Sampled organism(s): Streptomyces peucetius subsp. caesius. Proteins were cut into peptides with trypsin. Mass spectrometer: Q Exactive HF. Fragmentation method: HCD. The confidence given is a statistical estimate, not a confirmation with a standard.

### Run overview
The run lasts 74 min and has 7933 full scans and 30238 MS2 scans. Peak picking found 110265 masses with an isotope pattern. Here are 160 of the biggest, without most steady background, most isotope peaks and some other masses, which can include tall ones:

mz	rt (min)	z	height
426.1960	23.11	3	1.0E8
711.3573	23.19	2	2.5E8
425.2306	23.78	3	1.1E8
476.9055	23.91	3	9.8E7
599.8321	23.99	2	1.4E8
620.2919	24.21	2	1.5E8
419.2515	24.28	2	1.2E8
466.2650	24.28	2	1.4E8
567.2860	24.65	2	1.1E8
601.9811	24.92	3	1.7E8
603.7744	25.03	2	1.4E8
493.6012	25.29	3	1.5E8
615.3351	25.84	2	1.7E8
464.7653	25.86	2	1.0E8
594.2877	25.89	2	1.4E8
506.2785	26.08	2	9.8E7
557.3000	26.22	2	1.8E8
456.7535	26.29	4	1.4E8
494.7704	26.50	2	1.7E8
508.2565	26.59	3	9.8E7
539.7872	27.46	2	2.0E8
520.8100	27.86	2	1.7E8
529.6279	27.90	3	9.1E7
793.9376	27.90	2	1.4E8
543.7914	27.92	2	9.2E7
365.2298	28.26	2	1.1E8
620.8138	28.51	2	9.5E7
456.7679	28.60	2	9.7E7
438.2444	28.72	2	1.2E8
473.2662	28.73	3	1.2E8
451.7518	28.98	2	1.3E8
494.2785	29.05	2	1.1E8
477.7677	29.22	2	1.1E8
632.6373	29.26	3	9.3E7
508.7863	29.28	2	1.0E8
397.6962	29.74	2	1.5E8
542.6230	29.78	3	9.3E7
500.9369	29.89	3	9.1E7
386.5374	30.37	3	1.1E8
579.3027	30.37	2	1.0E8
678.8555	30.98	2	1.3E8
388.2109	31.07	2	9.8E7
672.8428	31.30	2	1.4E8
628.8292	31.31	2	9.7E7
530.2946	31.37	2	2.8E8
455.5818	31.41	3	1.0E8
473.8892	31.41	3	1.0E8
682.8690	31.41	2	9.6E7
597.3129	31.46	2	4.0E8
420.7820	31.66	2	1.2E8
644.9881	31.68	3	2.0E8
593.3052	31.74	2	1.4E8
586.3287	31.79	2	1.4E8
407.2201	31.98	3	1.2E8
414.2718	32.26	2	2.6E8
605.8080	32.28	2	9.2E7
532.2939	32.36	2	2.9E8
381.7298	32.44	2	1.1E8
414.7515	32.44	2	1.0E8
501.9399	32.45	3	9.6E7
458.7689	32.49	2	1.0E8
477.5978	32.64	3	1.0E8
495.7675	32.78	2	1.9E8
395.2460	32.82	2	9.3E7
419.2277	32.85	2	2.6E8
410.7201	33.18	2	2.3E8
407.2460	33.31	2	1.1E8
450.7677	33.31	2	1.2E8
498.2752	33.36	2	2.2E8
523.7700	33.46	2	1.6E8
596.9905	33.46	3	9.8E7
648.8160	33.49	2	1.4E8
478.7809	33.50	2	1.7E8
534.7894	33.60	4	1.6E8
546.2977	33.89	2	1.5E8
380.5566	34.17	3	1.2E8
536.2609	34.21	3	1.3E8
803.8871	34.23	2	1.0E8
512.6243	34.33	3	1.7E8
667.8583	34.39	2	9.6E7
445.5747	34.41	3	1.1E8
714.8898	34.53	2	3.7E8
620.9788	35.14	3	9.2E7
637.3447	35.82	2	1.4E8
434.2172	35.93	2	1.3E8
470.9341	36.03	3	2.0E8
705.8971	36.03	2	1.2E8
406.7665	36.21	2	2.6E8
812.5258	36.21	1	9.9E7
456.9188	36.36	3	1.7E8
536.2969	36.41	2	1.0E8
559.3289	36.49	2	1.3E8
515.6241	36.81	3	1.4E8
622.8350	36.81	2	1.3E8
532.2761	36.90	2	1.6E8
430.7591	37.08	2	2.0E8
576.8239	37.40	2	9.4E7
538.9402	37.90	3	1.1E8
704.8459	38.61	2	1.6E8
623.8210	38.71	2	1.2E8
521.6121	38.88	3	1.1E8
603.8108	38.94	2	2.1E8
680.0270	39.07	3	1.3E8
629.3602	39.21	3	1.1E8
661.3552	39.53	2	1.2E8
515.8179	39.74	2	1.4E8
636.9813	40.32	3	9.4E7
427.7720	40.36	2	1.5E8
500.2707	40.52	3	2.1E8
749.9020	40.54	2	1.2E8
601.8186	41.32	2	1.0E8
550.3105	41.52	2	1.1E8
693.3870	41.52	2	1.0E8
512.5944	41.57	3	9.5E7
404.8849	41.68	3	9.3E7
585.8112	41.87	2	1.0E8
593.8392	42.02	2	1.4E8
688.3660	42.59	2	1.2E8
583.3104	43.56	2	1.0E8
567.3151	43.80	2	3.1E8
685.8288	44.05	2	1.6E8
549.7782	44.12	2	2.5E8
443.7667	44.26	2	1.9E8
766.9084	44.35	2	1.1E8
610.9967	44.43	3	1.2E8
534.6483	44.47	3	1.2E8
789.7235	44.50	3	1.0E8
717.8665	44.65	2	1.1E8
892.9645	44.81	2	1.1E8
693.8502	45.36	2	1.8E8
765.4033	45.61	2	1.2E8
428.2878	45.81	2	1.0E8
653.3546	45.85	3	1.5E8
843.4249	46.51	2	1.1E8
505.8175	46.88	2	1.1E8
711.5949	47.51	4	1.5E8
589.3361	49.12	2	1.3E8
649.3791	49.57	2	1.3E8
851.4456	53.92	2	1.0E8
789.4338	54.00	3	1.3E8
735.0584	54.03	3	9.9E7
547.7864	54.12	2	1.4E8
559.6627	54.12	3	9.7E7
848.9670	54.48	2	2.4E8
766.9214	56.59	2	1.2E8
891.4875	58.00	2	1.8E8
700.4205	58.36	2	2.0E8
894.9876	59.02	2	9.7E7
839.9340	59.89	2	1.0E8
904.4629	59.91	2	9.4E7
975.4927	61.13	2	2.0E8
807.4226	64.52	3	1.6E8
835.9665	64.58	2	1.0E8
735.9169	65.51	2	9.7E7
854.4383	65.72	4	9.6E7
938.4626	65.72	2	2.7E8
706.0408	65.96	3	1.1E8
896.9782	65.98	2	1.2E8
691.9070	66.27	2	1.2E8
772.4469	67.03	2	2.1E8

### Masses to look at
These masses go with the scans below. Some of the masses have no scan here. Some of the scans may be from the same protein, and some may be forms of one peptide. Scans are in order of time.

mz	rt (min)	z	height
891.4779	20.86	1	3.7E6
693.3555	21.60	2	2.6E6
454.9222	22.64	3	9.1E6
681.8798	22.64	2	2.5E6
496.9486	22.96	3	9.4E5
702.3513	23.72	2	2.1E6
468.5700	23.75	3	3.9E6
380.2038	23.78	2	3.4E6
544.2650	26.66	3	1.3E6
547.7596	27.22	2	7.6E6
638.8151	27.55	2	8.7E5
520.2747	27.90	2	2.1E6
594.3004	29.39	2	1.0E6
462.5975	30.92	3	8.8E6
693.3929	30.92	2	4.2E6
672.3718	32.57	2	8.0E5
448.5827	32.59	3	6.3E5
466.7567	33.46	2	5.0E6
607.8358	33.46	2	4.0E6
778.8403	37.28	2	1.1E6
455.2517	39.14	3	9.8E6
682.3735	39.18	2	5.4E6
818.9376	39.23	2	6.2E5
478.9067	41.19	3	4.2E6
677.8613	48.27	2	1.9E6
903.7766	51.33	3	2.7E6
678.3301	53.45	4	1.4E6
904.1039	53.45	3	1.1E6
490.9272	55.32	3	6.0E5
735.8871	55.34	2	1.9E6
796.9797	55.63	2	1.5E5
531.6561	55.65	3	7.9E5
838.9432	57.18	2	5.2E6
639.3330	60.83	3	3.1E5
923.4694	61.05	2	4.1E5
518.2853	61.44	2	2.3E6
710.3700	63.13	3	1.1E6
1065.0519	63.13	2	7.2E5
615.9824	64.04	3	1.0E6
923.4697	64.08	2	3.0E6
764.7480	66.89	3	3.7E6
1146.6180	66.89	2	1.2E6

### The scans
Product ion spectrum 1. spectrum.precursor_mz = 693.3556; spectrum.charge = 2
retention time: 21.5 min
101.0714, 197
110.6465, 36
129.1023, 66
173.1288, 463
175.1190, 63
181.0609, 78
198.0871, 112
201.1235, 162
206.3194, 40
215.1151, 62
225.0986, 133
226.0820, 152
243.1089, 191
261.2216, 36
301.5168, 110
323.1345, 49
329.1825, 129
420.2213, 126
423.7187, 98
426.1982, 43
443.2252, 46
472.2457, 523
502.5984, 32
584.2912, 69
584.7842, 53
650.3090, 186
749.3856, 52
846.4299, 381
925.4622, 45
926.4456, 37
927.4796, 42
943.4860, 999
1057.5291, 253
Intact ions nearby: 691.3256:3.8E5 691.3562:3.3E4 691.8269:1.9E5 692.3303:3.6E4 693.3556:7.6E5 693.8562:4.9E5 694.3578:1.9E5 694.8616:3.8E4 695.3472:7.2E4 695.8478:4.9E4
Explained peaks:
y9	943.49
y9^2	472.25
a2	173.13
y8	846.43
y10	1057.53
imm. Q	101.07
int(QN)	243.11
y6	650.31
b2	201.12
b3	329.18
y4	420.22
y8^2	423.72
y11-H2O^2	584.29
y1	175.12
int(QN-CO)	215.12
y11-NH3^2	584.78
y7	749.39
b4	443.23
b4-NH3	426.20
First choice: TVQNPPVTEGSTR (99%)

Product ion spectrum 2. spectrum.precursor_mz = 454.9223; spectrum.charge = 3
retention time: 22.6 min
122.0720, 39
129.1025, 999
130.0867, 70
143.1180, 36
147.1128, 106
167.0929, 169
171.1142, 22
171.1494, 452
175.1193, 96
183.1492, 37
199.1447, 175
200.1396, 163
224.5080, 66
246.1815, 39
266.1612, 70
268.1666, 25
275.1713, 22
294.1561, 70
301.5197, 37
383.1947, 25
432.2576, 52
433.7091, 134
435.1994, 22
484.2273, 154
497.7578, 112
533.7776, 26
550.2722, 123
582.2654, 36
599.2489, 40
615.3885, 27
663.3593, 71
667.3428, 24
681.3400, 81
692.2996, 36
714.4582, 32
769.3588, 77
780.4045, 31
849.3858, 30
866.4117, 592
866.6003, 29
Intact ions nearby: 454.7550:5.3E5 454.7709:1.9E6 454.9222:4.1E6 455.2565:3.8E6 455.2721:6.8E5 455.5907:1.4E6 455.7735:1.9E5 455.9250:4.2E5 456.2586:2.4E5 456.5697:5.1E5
Explained peaks:
y8	866.41
a2	171.15
b2	199.14
int(AK)	200.14
y4	484.23
y8^2	433.71
y9^2	497.76
y1	175.12
y7	769.36
y5	599.25
int(VA-CO)	143.12
y8-NH3	849.39
int(PGL)	268.17
int(PGLD)	383.19
int(VA)	171.11
First choice: VVVAKPGLDGHDR (99%)
From: Cobalamin B12-binding domain-containing protein (OGH68_22315, A0ABY6IA90)

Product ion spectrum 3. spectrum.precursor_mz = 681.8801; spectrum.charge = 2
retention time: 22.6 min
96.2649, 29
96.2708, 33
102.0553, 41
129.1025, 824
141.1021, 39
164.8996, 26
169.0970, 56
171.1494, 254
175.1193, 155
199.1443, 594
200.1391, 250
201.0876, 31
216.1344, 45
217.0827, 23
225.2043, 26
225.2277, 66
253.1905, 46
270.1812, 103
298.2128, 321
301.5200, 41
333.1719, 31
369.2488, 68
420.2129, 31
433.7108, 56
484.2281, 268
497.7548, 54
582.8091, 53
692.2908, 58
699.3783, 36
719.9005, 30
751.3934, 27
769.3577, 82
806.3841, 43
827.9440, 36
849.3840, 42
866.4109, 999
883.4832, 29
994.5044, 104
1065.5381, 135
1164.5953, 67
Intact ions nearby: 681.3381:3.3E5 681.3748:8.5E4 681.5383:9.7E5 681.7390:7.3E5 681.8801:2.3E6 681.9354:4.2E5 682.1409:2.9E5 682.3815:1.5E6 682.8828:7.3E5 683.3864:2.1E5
The same neutral mass as scan 2, at another charge and at about the same time. Recurring here: scan 2's b2, y1, y4, y7, y8, y8^2 and y9^2.
Explained peaks:
y8	866.41
b2	199.14
b3	298.21
y4	484.23
a2	171.15
int(AK)	200.14
y1	175.12
y10	1065.54
y9	994.50
int(VVA)	270.18
y7	769.36
b4	369.25
y11	1164.60
y8^2	433.71
y9^2	497.75
y11^2	582.81
y8-NH3	849.38
First choice: VVVAKPGLDGHDR (99%)
From: Cobalamin B12-binding domain-containing protein (OGH68_22315, A0ABY6IA90)

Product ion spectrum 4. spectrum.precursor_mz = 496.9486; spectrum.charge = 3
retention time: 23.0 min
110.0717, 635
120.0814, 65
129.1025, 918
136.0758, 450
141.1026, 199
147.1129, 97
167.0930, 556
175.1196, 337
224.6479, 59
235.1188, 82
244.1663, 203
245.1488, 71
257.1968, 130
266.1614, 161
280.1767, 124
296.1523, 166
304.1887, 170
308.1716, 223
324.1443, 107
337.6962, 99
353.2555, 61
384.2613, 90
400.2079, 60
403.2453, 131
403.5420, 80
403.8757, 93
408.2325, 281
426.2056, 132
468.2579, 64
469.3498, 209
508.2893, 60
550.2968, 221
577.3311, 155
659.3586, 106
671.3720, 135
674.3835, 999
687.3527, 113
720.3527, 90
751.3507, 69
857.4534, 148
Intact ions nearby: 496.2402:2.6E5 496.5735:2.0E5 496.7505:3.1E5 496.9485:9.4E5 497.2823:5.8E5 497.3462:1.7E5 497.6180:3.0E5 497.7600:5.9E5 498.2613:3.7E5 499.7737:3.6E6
Explained peaks:
b6	674.38
imm. H	110.07
y1	175.12
y7^2	408.23
b2	266.16
y6	659.36
b6^2	337.70
First choice: KHLAHSRGIWAGR (25%)
From: GntR family transcriptional regulator (OGH68_02280, A0ABY6I0C7), if the peptide is right

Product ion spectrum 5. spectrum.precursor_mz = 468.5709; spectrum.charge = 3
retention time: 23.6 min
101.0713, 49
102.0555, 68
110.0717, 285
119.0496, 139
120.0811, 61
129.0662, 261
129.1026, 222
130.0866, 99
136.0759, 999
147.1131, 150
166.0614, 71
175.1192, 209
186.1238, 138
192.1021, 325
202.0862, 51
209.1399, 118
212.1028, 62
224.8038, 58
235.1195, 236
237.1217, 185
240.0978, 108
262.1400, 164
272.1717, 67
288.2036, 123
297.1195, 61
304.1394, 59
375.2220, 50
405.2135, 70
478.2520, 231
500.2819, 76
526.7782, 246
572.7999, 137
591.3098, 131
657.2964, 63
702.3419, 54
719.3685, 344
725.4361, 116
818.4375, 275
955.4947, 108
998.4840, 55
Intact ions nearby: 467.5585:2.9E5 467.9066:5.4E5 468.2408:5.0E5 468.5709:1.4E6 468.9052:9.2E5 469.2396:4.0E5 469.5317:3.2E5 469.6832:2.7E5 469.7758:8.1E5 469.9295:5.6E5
Explained peaks:
imm. Y	136.08
y6	719.37
imm. H	110.07
y7	818.44
y9^2	526.78
int(PH)	235.12
y8^2	478.25
y1	175.12
a2	237.12
y5	591.31
y8	955.49
y3	405.21
imm. E	102.06
y6-NH3	702.34
imm. Q	101.07
First choice: YTSPHVQSVTER (99%)
From: tetrahydrofolate synthase (OGH68_11900, A0ABY6I5K8)

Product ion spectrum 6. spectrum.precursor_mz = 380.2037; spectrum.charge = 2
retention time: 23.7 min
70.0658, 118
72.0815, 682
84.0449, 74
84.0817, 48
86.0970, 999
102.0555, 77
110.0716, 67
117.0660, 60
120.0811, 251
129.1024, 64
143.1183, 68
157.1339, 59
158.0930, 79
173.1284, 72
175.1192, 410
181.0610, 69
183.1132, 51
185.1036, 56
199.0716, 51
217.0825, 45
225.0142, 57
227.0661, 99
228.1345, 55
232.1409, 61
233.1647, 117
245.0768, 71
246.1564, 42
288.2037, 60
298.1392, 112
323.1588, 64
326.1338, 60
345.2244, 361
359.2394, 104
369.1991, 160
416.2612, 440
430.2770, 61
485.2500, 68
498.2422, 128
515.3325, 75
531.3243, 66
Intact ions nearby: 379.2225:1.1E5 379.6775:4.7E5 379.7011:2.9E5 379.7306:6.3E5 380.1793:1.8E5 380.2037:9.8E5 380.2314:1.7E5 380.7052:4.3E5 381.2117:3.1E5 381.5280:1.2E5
Explained peaks:
imm. L/I	86.10
imm. V	72.08
y4	416.26
y1	175.12
y3	345.22
b2-H2O	227.07
y1-NH3	158.09
a1	102.06
y5	515.33
imm. E-H2O	84.04
b2	245.08
y2	288.20
b3-H2O	326.13
int(VAG)	228.13
a2	217.08
First choice: EDVAGLR (90%)

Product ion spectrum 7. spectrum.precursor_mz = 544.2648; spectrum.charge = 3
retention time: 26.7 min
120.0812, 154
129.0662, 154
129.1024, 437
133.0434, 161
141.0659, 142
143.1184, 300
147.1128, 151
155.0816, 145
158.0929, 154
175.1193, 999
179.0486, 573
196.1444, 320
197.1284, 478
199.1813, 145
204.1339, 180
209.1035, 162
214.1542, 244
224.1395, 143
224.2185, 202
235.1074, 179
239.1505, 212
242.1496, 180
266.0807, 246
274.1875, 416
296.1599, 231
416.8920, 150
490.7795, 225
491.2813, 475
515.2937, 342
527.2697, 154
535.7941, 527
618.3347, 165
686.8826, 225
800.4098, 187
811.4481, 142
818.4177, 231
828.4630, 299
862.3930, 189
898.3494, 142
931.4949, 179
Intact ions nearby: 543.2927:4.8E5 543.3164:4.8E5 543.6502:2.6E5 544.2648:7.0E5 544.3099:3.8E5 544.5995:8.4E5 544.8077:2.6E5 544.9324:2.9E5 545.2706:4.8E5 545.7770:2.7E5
Explained peaks:
y1	179.05
y2	266.08
a2	214.15
b3-NH3	296.16
b2	242.15
b9-H2O	931.49
imm. C(cam)	133.04
b2-H2O	224.14
y8	898.35
First choice: QLAAVLHDTHAHASC[Carbamidomethyl] (90%)

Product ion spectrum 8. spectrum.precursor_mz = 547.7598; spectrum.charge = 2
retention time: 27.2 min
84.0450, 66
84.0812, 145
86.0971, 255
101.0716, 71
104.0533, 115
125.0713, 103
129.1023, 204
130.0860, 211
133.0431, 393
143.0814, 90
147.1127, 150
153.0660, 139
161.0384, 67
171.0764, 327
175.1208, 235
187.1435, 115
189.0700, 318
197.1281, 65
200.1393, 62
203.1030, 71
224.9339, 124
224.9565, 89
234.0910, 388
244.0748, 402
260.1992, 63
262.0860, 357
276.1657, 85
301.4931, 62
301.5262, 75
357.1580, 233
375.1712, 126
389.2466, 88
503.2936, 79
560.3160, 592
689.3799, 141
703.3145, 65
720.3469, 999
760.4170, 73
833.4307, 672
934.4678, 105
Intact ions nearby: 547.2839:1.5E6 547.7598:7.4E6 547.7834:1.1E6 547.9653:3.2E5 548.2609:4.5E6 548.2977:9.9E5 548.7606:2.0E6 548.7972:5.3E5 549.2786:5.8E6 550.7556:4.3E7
Explained peaks:
y6	720.35
y7	833.43
y5	560.32
b2-H2O	244.07
a1	133.04
a2	234.09
b2	262.09
imm. L/I	86.10
y1	175.12
b3-H2O	357.16
b3	375.17
y8	934.47
y3	389.25
y2	276.17
y4	503.29
y6-NH3	703.31
First choice: C[Carbamidomethyl]TLC[Carbamidomethyl]GNLTR (99%)
From: Uncharacterized protein (OGH68_09380, A0ABY6IHF9)

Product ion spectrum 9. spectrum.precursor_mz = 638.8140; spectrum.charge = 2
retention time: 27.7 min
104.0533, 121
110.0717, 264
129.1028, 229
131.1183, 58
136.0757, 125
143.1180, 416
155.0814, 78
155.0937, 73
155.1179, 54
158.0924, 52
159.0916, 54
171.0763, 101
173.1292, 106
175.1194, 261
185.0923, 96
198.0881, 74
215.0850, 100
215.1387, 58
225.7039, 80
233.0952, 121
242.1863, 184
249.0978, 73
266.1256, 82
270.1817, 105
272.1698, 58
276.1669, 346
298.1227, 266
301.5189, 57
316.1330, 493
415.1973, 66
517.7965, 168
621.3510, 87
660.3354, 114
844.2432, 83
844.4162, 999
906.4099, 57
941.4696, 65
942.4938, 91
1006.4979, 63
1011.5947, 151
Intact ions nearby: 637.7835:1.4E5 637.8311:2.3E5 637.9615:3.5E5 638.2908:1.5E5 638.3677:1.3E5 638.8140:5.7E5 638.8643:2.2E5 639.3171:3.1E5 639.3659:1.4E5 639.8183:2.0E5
Explained peaks:
y8	844.42
b3-H2O	316.13
y2	276.17
y1	175.12
imm. M	104.05
b2	233.10
y6	660.34
b2-H2O	215.09
int(PS)	185.09
b4-H2O	415.20
y1-NH3	158.09
First choice: MTTVPSPTADTR (90%)
From: Uncharacterized protein (OGH68_09380, A0ABY6IHF9)

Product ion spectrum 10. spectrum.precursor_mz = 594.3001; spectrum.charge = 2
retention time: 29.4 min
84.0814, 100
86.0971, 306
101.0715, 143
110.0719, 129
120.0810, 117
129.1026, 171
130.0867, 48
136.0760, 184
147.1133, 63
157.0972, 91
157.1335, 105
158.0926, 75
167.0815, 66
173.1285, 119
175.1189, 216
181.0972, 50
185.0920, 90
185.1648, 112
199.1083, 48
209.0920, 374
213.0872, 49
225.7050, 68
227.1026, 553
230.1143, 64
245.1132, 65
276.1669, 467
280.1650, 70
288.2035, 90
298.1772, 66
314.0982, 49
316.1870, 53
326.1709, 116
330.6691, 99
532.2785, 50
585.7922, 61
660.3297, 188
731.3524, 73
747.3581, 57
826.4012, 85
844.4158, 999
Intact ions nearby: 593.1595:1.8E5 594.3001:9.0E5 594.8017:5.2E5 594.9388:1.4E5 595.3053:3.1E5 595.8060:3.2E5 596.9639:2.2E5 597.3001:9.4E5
Compared with scan 9, this peptide measures about 89.03 Da lighter. The peaks in common include scan 9's y1, y2, y6 and y8.
Explained peaks:
y8	844.42
b2-H2O	227.10
y2	276.17
y1	175.12
y6	660.33
b3-H2O	326.17
y6^2	330.67
int(PS-CO)	157.10
int(PS)	185.09
y8-H2O	826.40
y1-NH3	158.09
int(TVP-H2O)	280.17
int(TVP)	298.18
int(PS-H2O)	167.08
b2	245.11
y7	747.36
a3	316.19
int(PT-H2O)	181.10
int(PT)	199.11
First choice: [Acetyl]-TTVPSPTADTR (99%)
From: Uncharacterized protein (OGH68_09380, A0ABY6IHF9)

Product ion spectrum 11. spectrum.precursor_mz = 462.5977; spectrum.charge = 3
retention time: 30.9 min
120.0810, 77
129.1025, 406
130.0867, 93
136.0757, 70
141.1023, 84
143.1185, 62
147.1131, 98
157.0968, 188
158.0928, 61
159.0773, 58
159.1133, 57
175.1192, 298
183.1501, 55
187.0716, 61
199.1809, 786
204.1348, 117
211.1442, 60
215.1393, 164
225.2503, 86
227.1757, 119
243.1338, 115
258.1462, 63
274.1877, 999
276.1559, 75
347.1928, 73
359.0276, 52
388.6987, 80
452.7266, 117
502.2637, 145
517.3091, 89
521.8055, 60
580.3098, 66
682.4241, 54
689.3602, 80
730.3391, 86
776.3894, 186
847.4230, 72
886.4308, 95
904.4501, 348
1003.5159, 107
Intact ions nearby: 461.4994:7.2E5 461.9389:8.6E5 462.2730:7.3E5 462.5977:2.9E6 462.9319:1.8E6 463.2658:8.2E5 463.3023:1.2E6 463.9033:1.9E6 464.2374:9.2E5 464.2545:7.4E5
Explained peaks:
y2	274.19
a2	199.18
int(GV-CO)	129.10
y9	904.45
y1	175.12
int(GV)	157.10
y7	776.39
y10^2	502.26
b2	227.18
y9^2	452.73
y10	1003.52
y9-H2O	886.43
y4	517.31
y7^2	388.70
y6	689.36
y8	847.42
y12^2	580.31
y1-NH3	158.09
int(AS)	159.08
First choice: LIGVVGASGDKDVR (99%)
From: tetrahydrofolate synthase (OGH68_11900, A0ABY6I5K8)

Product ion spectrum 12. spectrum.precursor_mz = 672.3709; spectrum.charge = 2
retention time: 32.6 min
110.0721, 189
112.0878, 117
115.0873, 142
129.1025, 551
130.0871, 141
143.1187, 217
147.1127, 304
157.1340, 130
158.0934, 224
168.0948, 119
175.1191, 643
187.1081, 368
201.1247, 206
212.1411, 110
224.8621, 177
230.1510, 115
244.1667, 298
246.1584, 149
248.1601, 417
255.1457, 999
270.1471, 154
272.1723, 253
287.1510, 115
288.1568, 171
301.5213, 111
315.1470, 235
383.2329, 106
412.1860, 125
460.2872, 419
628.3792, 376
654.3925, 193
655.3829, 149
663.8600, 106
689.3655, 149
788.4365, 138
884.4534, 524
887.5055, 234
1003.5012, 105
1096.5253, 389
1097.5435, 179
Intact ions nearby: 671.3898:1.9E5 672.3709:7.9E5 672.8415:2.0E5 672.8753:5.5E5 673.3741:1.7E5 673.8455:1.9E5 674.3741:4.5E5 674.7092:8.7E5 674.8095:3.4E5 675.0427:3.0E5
Explained peaks:
y1	175.12
b8	884.45
y4	460.29
y1-NH3	158.09
a2	157.13
imm. R-NH3	112.09
parent-NH3^2	663.86
y9	1003.50
First choice: ALREVEADLATR (90%)
From: tetrahydrofolate synthase (OGH68_11900, A0ABY6I5K8)

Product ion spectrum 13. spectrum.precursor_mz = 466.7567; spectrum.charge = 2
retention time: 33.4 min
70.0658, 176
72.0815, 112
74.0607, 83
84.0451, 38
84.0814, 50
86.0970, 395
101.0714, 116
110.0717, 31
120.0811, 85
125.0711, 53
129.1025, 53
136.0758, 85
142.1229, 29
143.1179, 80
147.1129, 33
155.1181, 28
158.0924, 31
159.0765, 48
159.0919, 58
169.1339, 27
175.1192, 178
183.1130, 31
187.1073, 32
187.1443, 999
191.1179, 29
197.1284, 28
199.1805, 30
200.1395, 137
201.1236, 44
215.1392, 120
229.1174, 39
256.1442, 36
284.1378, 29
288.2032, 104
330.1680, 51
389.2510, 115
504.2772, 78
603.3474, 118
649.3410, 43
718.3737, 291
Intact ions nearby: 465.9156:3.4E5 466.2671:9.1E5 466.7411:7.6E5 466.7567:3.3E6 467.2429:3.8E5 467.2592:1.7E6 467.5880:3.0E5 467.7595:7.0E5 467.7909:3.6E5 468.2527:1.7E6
Explained peaks:
a2	187.14
imm. L/I	86.10
y6	718.37
y1	175.12
b2	215.14
y5	603.35
y3	389.25
imm. V	72.08
y2	288.20
a1	74.06
y4	504.28
b3	330.17
int(LD-CO)	201.12
int(LD)	229.12
y1-NH3	158.09
b2-H2O	197.13
First choice: TLDVDTIR (99%)
From: tetrahydrofolate synthase (OGH68_11900, A0ABY6I5K8)

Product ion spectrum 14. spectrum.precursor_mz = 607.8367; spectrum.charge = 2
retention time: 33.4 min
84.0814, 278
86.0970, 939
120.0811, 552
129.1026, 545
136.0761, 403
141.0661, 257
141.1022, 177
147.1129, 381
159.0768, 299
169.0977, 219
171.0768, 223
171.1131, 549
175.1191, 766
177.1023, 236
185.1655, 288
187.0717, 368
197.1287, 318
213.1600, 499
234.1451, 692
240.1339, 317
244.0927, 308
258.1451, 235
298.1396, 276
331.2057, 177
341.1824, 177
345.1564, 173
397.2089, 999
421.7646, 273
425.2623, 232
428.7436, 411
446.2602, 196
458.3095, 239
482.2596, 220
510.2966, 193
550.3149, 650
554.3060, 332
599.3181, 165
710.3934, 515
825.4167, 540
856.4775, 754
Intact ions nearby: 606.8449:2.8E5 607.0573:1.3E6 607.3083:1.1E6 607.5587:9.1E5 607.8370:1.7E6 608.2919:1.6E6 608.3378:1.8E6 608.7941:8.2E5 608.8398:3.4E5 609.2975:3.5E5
Explained peaks:
imm. L/I	86.10
y8	856.48
b2	171.11
y1-H2O	129.10
y8^2	428.74
y1	147.11
b3-H2O	240.13
imm. K-NH3	84.08
int(PAE)	298.14
b3	258.15
int(PAEIA)	482.26
y4	446.26
b4-H2O	341.18
parent-NH3^2	599.32
First choice: LGSTPAEIAVEK (90%)
From: tetrahydrofolate synthase (OGH68_11900, A0ABY6I5K8)
Probable second peptide in the scan: ADGFDGVEHLR [z=2] - y1 175.12, b2 187.07, b3 244.09, y3 425.26, y4 554.31, y6 710.39, y7 825.42

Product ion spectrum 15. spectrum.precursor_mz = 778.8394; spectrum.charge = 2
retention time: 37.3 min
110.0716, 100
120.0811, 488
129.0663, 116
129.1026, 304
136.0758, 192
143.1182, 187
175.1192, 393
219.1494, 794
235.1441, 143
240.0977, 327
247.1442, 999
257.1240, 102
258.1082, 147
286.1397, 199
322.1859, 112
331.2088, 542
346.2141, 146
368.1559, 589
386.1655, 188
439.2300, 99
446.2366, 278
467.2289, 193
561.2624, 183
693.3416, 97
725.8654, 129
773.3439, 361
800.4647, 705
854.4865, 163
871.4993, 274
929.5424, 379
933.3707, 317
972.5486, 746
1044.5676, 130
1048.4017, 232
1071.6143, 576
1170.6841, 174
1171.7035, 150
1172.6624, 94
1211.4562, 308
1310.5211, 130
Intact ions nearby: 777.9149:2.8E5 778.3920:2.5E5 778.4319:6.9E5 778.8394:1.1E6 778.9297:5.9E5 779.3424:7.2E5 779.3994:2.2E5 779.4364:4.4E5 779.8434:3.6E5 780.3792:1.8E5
Explained peaks:
b2	247.14
a2	219.15
y3	331.21
imm. F	120.08
y1	175.12
y7	773.34
y8	933.37
y10	1211.46
y4	446.24
y9	1048.40
imm. Y	136.08
y5	561.26
b3	346.21
y11	1310.52
First choice: VFVYDC[Carbamidomethyl]PDDDGVR (99%)
Probable second peptide in the scan: GEVVKDPSTIATAIR [z=2] - b3 286.14, y9 929.54, y10 1044.57, y11 1172.66

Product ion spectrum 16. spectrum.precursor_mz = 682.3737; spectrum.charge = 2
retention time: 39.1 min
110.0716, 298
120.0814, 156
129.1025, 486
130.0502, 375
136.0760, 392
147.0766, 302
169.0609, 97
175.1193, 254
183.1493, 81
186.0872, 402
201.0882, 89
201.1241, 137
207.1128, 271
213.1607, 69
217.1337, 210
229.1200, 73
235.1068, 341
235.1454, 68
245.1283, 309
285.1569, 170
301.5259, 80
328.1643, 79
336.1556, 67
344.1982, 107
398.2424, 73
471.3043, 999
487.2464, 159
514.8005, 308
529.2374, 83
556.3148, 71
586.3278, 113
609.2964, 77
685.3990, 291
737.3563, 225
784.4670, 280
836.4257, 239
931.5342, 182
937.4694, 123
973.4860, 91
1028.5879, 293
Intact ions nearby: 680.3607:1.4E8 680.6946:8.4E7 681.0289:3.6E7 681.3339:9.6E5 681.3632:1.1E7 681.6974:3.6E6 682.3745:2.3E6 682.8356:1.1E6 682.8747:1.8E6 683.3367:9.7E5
Explained peaks:
y4	471.30
imm. Y	136.08
b2	235.11
int(PF)	245.13
y9^2	514.80
y9	1028.59
y6	685.40
y7	784.47
a2	207.11
y1	175.12
int(PF-CO)	217.13
y8	931.53
imm. F	120.08
y5	586.33
int(PFV)	344.20
y10-H2O^2	556.31
b3	336.16
First choice: YATPFVVDPAKR (99%)
From: Phosphoserine aminotransferase (serC, A0ABY6I9B9)
Probable second peptide in the scan: DLYHVQSEFAR [z=2] - b2 229.12, b4 529.24, y5 609.30, y6 737.36, y7 836.43, y8 973.49

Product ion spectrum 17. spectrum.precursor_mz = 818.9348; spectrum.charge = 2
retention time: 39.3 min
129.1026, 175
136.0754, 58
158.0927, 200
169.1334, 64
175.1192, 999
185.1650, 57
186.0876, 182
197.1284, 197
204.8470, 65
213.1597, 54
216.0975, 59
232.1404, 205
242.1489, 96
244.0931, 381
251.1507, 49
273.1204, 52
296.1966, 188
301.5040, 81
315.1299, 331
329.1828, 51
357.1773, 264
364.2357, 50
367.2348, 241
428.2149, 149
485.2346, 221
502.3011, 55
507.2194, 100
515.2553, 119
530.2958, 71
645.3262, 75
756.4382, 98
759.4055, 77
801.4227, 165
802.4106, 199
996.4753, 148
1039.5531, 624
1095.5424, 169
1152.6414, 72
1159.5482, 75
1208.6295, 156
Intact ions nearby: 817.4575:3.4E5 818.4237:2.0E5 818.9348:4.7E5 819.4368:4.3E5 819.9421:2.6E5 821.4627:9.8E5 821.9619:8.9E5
Explained peaks:
y1	175.12
y10	1039.55
b2	244.09
b3	357.18
b4	485.23
y2	232.14
y1-NH3	158.09
y5	515.26
y7	756.44
int(IQ)	242.15
y11	1152.64
a2	216.10
a3	329.18
First choice: [Carbamidomethyl]-ADIQIPADIKPADGR (65%); AD[Carbamidomethyl]IQIPADIKPADGR (5%)
From: Phosphoserine aminotransferase (serC, A0ABY6I9B9), if the peptide is right

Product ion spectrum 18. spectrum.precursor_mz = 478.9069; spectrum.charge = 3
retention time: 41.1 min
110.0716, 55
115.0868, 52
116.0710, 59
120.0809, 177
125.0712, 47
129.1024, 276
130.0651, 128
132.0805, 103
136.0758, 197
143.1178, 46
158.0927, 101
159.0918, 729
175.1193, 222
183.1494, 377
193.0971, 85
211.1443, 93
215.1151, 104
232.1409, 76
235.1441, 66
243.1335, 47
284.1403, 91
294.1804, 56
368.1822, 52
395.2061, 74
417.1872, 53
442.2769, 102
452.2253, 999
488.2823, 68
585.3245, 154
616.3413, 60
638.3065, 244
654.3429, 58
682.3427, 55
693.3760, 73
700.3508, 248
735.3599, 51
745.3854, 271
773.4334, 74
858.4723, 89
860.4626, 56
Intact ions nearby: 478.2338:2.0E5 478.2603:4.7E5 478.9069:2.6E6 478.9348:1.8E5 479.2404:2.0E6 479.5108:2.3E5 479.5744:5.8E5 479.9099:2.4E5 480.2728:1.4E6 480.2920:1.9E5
Explained peaks:
y4	452.23
imm. W	159.09
b6	700.35
y5	638.31
y1	175.12
imm. Y	136.08
b5	585.32
y2-NH3	215.12
y1-NH3	158.09
int(PW)	284.14
y2	232.14
y3	395.21
b6-H2O	682.34
y7-NH3^2	417.19
y6^2	368.18
y6	735.36
int(LE)	243.13
First choice: KLEVDDPWGYGR (50%); KIEVDDPWGYGR (50%)
From: Cytochrome c oxidase subunit 1 (ctaD, A0ABY6I7G4)

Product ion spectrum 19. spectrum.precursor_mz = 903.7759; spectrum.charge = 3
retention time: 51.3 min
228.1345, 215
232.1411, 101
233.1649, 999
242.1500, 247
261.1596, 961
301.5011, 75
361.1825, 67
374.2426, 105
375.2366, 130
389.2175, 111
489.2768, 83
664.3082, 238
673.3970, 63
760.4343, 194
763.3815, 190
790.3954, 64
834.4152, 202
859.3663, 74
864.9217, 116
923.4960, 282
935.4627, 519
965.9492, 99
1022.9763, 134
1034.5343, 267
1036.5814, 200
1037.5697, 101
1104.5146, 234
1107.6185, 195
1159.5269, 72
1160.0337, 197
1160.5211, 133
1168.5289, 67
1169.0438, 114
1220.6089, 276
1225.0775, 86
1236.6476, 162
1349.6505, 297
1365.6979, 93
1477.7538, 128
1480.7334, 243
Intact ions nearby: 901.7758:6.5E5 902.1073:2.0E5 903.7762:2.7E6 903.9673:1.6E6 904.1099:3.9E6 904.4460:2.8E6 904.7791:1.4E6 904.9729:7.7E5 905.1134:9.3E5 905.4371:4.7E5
Explained peaks:
a2	233.16
b2	261.16
y8	935.46
y11	1349.65
y10	1220.61
y9	1034.53
int(IQ)	242.15
y5	664.31
y19^2	1104.51
y7	834.42
y20-NH3^2	1160.03
y6	763.38
y18^2	1022.98
y3	375.24
y12	1477.75
y15^2	864.92
int(FIQ)	389.22
b3	374.24
y17^2	965.95
y21^2	1225.08
b20-NH3^2	1159.53
y20^2	1168.53
First choice: LFIQYNSDGGHKEWVTAVC[Carbamidomethyl]ESIR (99%)
Probable second peptide in the scan: GGIVDEEALYSALKEGR [z=2] - b3 228.13, y2 232.14, y3 361.18, y4 489.28, y6 673.40, y7 760.43, y8 923.50, y9 1036.58, y10 1107.62, y12 1365.70, y13 1480.73

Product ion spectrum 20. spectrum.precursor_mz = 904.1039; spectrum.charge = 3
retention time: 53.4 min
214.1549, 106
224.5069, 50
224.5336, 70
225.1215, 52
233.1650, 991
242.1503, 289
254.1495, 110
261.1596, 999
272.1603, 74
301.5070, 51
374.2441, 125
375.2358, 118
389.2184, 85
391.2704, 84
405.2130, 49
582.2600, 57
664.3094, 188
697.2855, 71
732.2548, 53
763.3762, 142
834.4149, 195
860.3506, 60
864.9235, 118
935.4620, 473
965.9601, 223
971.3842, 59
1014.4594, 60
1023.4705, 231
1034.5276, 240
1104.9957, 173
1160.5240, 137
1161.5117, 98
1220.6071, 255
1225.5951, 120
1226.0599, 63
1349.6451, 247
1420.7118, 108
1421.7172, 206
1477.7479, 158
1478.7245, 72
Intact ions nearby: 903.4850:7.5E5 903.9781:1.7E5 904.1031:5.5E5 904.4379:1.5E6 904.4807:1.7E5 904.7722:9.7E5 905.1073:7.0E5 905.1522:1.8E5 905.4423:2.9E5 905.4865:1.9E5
Against scan 19, the neutral mass is about 0.98 Da heavier. The peaks in common include that scan's y7, y8, y9, y10, y11, y12, y15^2 and y17^2. Shifted by that mass, divided by the ion's charge: scan 19's y18^2 to 1023.47, y19^2 to 1105.00.
Explained peaks:
b2	261.16
a2	233.17
y8	935.46
int(IQ)	242.15
y10	1220.61
y11	1349.65
y9	1034.53
y18^2	1023.47
y17^2	965.96
y7	834.41
y5	664.31
y19^2	1105.00
y12	1477.75
y6	763.38
y20-NH3^2	1160.52
b3	374.24
y15^2	864.92
y3	375.24
int(VTA-H2O)	254.15
int(IQ-CO)	214.15
int(FIQ)	389.22
int(VTA)	272.16
y18-H2O^2	1014.46
int(IQY)	405.21
First choice: LFIQYN[Deamidated]SDGGHKEWVTAVC[Carbamidomethyl]ESIR (99%)

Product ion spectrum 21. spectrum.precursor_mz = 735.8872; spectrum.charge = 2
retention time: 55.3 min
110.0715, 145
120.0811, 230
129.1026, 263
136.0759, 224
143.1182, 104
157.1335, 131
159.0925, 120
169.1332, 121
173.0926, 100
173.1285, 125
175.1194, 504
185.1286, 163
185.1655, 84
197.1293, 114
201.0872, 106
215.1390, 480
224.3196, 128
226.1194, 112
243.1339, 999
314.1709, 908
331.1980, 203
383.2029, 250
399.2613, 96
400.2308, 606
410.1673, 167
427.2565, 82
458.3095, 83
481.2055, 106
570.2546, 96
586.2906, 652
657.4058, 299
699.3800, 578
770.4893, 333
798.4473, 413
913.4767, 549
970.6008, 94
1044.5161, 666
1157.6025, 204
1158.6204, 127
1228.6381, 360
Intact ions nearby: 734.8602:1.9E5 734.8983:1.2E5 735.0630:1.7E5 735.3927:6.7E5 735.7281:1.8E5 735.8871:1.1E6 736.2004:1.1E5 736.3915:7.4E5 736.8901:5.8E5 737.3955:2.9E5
Explained peaks:
b2	243.13
b3	314.17
y9	1044.52
y5	586.29
y3	400.23
y6	699.38
y8	913.48
y1	175.12
a2	215.14
y7	798.45
y11	1228.64
y3-NH3	383.20
y10	1157.60
int(AL)	185.13
int(AL-CO)	157.13
int(PQ)	226.12
int(EA)	201.09
int(EA-CO)	173.09
a4	399.26
b4	427.26
First choice: IEALMDVLGEPQR (99%)
From: tetrahydrofolate synthase (OGH68_11900, A0ABY6I5K8)

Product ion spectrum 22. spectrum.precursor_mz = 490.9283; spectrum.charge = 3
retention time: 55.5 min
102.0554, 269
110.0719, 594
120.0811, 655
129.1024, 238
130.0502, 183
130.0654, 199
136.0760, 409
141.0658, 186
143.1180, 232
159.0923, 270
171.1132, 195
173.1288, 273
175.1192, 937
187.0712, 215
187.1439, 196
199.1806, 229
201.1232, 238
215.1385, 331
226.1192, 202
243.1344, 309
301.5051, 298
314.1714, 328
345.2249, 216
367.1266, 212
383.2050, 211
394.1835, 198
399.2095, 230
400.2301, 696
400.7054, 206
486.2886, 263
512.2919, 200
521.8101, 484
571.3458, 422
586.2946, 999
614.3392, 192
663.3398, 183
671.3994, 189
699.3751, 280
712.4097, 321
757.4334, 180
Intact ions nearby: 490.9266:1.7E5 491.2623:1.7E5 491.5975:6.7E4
The same neutral mass as scan 21, in a different charge state and at about the same time. Shared peaks include scan 21's b2, b3, y1, y3, y5 and y6.
Explained peaks:
y5	586.29
y1	175.12
y3	400.23
a2	215.14
b3	314.17
b2	243.13
y6	699.38
imm. E	102.06
y3-NH3	383.21
First choice: IEALMDVLGEPQR (99%)
From: tetrahydrofolate synthase (OGH68_11900, A0ABY6I5K8)

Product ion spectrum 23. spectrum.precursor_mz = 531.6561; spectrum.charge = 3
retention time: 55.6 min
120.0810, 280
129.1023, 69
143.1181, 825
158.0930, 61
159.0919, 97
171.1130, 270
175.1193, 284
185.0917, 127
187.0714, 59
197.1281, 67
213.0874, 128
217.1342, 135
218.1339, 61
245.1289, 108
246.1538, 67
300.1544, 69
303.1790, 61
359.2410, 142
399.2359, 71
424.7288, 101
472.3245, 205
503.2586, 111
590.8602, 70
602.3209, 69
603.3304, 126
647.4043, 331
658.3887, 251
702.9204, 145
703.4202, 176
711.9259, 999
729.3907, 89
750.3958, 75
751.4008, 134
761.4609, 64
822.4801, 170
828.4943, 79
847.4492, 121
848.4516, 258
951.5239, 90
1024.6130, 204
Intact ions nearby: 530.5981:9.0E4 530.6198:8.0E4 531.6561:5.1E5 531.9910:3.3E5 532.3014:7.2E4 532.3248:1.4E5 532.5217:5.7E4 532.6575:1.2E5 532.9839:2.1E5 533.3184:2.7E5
Explained peaks:
y13^2	711.93
a2	143.12
y12^2	647.40
y1	175.12
b2	171.11
y6	658.39
y4	472.32
y10	1024.61
y13-H2O^2 iso1	703.42
b8	822.48
y13-H2O^2	702.92
y3	359.24
y8	828.49
int(EIR)	399.24
y11^2	590.86
b3	300.15
int(PV)	197.13
y2	246.15
y14^2	761.46
y1-NH3	158.09
int(GE)	187.07
First choice: AVEIRPVGIGELLAR (99%)

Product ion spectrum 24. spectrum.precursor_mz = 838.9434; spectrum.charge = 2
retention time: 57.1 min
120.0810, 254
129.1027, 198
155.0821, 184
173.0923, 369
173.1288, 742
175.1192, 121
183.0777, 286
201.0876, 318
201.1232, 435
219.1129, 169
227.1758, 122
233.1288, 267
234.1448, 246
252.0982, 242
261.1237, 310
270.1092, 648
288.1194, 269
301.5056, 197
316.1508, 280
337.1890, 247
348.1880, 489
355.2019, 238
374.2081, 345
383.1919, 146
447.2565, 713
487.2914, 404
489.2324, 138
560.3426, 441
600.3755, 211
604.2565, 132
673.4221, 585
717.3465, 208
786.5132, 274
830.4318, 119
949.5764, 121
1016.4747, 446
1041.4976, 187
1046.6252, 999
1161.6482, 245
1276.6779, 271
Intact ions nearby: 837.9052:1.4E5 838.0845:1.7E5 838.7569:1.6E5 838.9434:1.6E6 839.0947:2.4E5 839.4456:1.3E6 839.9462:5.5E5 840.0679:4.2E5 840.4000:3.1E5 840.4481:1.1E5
Explained peaks: none
First choice: unassigned

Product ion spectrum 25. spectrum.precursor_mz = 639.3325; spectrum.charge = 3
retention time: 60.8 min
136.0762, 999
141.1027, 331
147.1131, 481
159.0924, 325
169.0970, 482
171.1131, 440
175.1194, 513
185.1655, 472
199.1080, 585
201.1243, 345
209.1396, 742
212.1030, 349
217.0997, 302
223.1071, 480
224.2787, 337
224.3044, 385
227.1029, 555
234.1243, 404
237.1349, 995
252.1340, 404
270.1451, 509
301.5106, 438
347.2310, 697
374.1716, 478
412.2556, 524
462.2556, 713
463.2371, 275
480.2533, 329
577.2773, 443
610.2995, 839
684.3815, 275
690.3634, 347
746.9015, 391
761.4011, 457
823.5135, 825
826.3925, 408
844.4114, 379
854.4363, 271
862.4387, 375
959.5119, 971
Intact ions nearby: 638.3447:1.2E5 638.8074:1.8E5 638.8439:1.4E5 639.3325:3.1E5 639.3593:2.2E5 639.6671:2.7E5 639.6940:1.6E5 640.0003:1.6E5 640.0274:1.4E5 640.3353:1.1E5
Explained peaks:
b2	237.13
y9	959.51
b5	610.30
a2	209.14
y4	462.26
y3	347.23
int(PT)	199.11
int(PE)	227.10
int(PTA)	270.15
y1	147.11
int(PEF)	374.17
y7	761.40
y5	577.28
int(PT-CO)	171.11
b7-H2O	826.39
int(PTA-H2O)	252.13
b7	844.41
y8	862.44
y6	690.36
int(SL)	201.12
y9^2	480.25
b4	463.24
First choice: HVPEFFSLPTAIDN[Deamidated]SLK (98%)
From: Phosphoserine aminotransferase (serC, A0ABY6I9B9)

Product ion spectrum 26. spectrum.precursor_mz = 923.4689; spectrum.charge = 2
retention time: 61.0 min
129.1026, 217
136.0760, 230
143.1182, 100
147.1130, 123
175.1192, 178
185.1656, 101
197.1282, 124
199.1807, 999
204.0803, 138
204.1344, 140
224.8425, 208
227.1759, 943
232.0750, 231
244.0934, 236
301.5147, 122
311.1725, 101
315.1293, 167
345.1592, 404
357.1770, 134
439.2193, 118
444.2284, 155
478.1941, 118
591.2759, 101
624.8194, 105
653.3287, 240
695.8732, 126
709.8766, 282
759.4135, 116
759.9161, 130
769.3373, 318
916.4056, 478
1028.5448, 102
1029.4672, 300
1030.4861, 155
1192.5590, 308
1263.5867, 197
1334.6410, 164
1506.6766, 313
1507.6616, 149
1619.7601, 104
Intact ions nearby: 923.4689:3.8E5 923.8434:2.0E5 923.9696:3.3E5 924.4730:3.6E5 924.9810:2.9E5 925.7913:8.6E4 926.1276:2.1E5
Explained peaks:
a2	199.18
b2	227.18
y7	916.41
y6	769.34
y13	1506.68
y9	1192.56
int(NE)	244.09
imm. Y	136.08
y1-H2O	129.10
y10	1263.59
int(DGAA)	315.13
int(LDGA)	357.18
y1	147.11
int(FSNE)	478.19
y3	439.22
y14	1619.76
First choice: ILLDGAAYLFSNEYEK (99%)

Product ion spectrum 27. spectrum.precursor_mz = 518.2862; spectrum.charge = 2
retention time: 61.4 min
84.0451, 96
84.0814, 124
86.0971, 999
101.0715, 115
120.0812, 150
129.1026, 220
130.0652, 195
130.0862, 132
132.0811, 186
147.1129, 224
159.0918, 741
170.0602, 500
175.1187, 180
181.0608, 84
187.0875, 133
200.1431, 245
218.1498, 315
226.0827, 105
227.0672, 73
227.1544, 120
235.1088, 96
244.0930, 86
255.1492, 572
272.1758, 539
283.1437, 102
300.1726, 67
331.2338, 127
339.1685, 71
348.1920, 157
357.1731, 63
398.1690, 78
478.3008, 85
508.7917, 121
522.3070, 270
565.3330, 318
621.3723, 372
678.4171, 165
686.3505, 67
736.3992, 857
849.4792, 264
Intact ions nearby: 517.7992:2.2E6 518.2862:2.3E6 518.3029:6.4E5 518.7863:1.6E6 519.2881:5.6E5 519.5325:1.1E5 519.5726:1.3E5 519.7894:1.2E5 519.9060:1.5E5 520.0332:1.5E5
Explained peaks:
imm. L/I	86.10
y6	736.40
imm. W	159.09
a2	272.18
y5	621.37
y4	522.31
y7	849.48
y1	175.12
int(SFL)	348.19
imm. F	120.08
int(SF)	235.11
b2	300.17
First choice: WLDVSFLR (99%)
From: DUF3558 domain-containing protein (OGH68_20900, A0ABY6I9J5)
Probable second peptide in the scan: QDLLSFLAK [z=2] - y1 147.11, y2 218.15, b2 244.09, y3 331.23, y4 478.30, y5 565.33, y6 678.42

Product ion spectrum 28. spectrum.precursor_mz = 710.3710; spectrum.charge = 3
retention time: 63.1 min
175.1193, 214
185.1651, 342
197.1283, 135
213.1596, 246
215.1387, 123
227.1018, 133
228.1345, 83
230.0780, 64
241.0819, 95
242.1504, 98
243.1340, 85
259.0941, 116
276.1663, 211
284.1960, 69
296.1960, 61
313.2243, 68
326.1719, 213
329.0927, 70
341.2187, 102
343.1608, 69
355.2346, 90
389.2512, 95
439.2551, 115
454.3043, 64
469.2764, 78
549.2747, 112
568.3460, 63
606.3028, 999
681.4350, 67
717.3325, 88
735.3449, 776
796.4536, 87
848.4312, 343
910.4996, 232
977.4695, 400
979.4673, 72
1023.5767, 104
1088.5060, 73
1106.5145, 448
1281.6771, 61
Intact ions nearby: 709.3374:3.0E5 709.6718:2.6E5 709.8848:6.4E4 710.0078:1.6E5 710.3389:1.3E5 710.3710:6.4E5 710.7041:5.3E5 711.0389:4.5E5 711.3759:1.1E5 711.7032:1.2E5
Explained peaks:
y5	606.30
y6	735.34
y9	1106.51
y8	977.47
y7	848.43
a2	185.17
b2	213.16
b10	910.50
y1	175.12
y2	276.17
int(IT-H2O)	197.13
int(IT)	215.14
int(EE)	259.09
y4	549.27
b11	1023.58
b4	341.22
int(AGL)	242.15
int(EE-H2O)	241.08
y3	389.25
y6-H2O	717.33
b9	796.45
int(IE)	243.13
int(NI)	228.13
y9-H2O	1088.51
int(IDN)	343.16
b3	284.20
a4	313.22
b8	681.44
int(DN)	230.08
b5	454.30
b7	568.35
b13	1281.68
First choice: IVAGLGGIDNIEEIEGC[Carbamidomethyl]ITR (99%)

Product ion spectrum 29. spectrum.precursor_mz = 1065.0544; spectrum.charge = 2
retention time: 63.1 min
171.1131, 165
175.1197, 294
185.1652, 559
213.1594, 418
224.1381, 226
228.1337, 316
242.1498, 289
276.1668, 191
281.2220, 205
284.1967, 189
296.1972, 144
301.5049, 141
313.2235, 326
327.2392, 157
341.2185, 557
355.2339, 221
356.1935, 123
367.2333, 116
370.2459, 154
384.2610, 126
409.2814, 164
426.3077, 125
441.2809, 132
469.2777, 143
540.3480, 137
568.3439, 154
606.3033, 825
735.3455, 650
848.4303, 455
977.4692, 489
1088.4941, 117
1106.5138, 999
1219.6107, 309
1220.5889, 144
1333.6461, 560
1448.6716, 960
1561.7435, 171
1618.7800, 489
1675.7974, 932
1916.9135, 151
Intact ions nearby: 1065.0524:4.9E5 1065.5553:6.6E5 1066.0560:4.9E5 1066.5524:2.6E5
The same neutral mass as scan 28, at another charge and at about the same time. Recurring here: that scan's b7, y1, y2, y5, y6, y7, y8 and y9.
Explained peaks:
y9	1106.51
y12	1448.67
y15	1675.80
y5	606.30
y6	735.35
y11	1333.65
a2	185.17
b4	341.22
y8	977.47
y14	1618.78
y7	848.43
b2	213.16
a4	313.22
int(NI)	228.13
y10	1219.61
y1	175.12
int(AGL)	242.15
y2	276.17
b3	284.20
y13	1561.74
int(VA)	171.11
b7	568.34
a7	540.35
y9-H2O	1088.49
First choice: IVAGLGGIDNIEEIEGC[Carbamidomethyl]ITR (99%)

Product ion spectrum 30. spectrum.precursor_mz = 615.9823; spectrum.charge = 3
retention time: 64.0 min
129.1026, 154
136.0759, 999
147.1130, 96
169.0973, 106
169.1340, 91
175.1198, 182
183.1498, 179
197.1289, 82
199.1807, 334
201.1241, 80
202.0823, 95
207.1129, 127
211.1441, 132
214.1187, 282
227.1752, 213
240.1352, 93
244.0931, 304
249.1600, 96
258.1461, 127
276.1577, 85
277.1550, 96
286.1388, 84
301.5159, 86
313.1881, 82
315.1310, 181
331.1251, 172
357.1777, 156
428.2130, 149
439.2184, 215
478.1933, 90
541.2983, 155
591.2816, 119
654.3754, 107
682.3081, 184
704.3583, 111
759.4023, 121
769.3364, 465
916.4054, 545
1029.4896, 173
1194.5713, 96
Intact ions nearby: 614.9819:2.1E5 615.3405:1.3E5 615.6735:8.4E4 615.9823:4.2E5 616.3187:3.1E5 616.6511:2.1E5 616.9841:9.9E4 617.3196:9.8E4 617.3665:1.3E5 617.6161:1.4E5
Same neutral mass as scan 26, in a different charge state, but 3 min later. The peaks in common include scan 26's b2, y1, y3, y6 and y7.
Explained peaks:
imm. Y	136.08
y7	916.41
y6	769.34
a2	199.18
int(NE)	244.09
y3	439.22
b2	227.18
y5	682.31
int(DGAA)	315.13
y8	1029.49
int(SNE)	331.13
int(LDGA)	357.18
y1-H2O	129.10
y2-H2O	258.15
b7	654.38
y1	147.11
int(YL-CO)	249.16
int(YL)	277.16
int(SN)	202.08
int(FSNE)	478.19
y2	276.16
int(LDG)	286.14
First choice: ILLDGAAYLFSNEYEK (99%)

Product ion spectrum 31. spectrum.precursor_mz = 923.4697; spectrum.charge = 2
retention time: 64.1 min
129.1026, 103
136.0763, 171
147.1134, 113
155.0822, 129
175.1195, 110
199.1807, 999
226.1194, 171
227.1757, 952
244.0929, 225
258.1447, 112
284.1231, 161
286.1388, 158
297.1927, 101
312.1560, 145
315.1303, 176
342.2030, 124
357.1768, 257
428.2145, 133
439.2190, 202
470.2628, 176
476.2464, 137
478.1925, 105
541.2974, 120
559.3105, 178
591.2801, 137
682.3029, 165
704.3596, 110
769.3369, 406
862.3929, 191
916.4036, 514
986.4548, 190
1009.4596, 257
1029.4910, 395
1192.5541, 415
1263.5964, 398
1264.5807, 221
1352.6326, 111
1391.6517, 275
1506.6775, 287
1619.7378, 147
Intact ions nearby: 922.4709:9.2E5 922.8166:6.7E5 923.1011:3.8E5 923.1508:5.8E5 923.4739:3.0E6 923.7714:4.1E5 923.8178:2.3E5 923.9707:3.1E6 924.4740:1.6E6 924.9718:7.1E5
Same neutral mass as scan 30, at another charge and at about the same time. Recurring here: that scan's b2, y1, y3, y5, y6, y7 and y8.
Explained peaks:
a2	199.18
b2	227.18
y7	916.40
y9	1192.55
y6	769.34
y10	1263.60
y8	1029.49
y13	1506.68
y12	1391.65
int(LDGA)	357.18
int(NE)	244.09
y3	439.22
int(DGAA)	315.13
imm. Y	136.08
y5	682.30
int(LDG)	286.14
int(LLD)	342.20
y1	147.11
y2-H2O	258.14
int(FSNE)	478.19
y1-H2O	129.10
First choice: ILLDGAAYLFSNEYEK (99%)

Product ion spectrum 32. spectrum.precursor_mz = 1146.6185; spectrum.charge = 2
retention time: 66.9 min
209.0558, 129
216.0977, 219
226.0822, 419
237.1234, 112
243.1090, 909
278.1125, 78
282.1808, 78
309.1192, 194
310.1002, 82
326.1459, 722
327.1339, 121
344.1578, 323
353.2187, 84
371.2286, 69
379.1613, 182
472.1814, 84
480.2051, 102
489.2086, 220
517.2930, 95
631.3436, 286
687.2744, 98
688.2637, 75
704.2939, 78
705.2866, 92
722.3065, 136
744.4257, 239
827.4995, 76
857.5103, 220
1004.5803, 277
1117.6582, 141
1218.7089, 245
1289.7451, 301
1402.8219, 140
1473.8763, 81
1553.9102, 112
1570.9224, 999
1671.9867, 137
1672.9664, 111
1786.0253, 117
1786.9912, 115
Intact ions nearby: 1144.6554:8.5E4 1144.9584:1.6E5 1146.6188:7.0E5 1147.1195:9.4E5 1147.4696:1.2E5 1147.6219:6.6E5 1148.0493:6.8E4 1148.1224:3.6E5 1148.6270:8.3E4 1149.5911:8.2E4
Explained peaks:
y14	1570.92
b2	243.11
b3-H2O	326.15
b2-NH3	226.08
b3	344.16
y11	1289.75
y5	631.34
y8	1004.58
y10	1218.71
y6	744.43
y7	857.51
b4-H2O	489.21
int(NT)	216.10
int(TYN)	379.16
y9	1117.66
y12	1402.82
y15	1671.99
b6	722.31
b3-NH3	327.13
y16	1786.03
y14-NH3	1553.91
y4	517.29
b6-NH3	705.29
int(PALA)	353.22
y13	1473.88
int(YN)	278.11
b6-H2O	704.29
int(PAL)	282.18
y3-NH3	371.23
First choice: NQTYNTPALATLFLLNEQLK (99%)
From: Phosphoserine aminotransferase (serC, A0ABY6I9B9)

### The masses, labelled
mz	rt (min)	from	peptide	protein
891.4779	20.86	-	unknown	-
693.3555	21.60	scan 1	TVQNPPVTEGSTR	-
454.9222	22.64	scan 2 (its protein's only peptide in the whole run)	VVVAKPGLDGHDR	Cobalamin B12-binding domain-containing protein (A0ABY6IA90) (rests on one peptide)
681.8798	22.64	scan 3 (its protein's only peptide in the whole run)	VVVAKPGLDGHDR	Cobalamin B12-binding domain-containing protein (A0ABY6IA90) (rests on one peptide)
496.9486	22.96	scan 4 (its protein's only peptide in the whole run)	KHLAHSRGIWAGR (only a guess)	GntR family transcriptional regulator (A0ABY6I0C7), if the peptide is right (rests on one peptide)
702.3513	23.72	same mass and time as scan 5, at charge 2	YTSPHVQSVTER	tetrahydrofolate synthase (A0ABY6I5K8)
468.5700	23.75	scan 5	YTSPHVQSVTER	tetrahydrofolate synthase (A0ABY6I5K8)
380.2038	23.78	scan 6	EDVAGLR	-
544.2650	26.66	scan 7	QLAAVLHDTHAHASC[Carbamidomethyl]	-
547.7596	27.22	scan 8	C[Carbamidomethyl]TLC[Carbamidomethyl]GNLTR	Uncharacterized protein (A0ABY6IHF9)
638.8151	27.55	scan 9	MTTVPSPTADTR	Uncharacterized protein (A0ABY6IHF9)
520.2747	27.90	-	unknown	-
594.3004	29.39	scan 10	[Acetyl]-TTVPSPTADTR	Uncharacterized protein (A0ABY6IHF9)
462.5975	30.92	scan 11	LIGVVGASGDKDVR	tetrahydrofolate synthase (A0ABY6I5K8)
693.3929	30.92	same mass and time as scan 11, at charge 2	LIGVVGASGDKDVR	tetrahydrofolate synthase (A0ABY6I5K8)
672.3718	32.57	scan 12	ALREVEADLATR	tetrahydrofolate synthase (A0ABY6I5K8)
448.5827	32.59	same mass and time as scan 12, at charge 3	ALREVEADLATR	tetrahydrofolate synthase (A0ABY6I5K8)
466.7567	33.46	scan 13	TLDVDTIR	tetrahydrofolate synthase (A0ABY6I5K8)
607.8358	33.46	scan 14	LGSTPAEIAVEK	tetrahydrofolate synthase (A0ABY6I5K8)
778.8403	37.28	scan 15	VFVYDC[Carbamidomethyl]PDDDGVR	-
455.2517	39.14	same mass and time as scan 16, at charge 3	YATPFVVDPAKR	serC
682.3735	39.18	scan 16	YATPFVVDPAKR	serC
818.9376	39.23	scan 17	[Carbamidomethyl]-ADIQIPADIKPADGR (uncertain)	serC, if the peptide is right
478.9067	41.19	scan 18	KLEVDDPWGYGR (I or L uncertain)	ctaD
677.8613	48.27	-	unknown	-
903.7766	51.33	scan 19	LFIQYNSDGGHKEWVTAVC[Carbamidomethyl]ESIR	-
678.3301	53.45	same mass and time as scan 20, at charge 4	LFIQYN[Deamidated]SDGGHKEWVTAVC[Carbamidomethyl]ESIR	-
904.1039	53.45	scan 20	LFIQYN[Deamidated]SDGGHKEWVTAVC[Carbamidomethyl]ESIR	-
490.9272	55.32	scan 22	IEALMDVLGEPQR	tetrahydrofolate synthase (A0ABY6I5K8)
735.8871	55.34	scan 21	IEALMDVLGEPQR	tetrahydrofolate synthase (A0ABY6I5K8)
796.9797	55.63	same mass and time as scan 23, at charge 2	AVEIRPVGIGELLAR	-
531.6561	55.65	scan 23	AVEIRPVGIGELLAR	-
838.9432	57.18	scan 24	unknown	-
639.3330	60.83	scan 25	HVPEFFSLPTAIDN[Deamidated]SLK	serC
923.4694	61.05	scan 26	ILLDGAAYLFSNEYEK	-
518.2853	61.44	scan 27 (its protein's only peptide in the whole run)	WLDVSFLR	DUF3558 domain-containing protein (A0ABY6I9J5) (rests on one peptide)
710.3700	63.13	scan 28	IVAGLGGIDNIEEIEGC[Carbamidomethyl]ITR	-
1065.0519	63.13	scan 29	IVAGLGGIDNIEEIEGC[Carbamidomethyl]ITR	-
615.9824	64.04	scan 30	ILLDGAAYLFSNEYEK	-
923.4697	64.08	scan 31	ILLDGAAYLFSNEYEK	-
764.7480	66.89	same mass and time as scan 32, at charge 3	NQTYNTPALATLFLLNEQLK	serC
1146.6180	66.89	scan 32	NQTYNTPALATLFLLNEQLK	serC

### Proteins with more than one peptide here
- Scans 5, 11, 12, 13, 14, 21 and 22: 6 peptides of tetrahydrofolate synthase (OGH68_11900, A0ABY6I5K8). These scans cover residues 71-82, 95-107, 141-152, 243-254, 354-361 and 409-422 of its 511 residues.
- Scans 8, 9 and 10: 3 peptides of Uncharacterized protein (OGH68_09380, A0ABY6IHF9). These scans cover residues 1-12 and 15-23 of its 80 residues.
- Scans 16, 25 and 32: 3 peptides of Phosphoserine aminotransferase (serC, A0ABY6I9B9). These scans cover residues 226-262 and 293-304 of its 372 residues. Scan 17 may belong here too.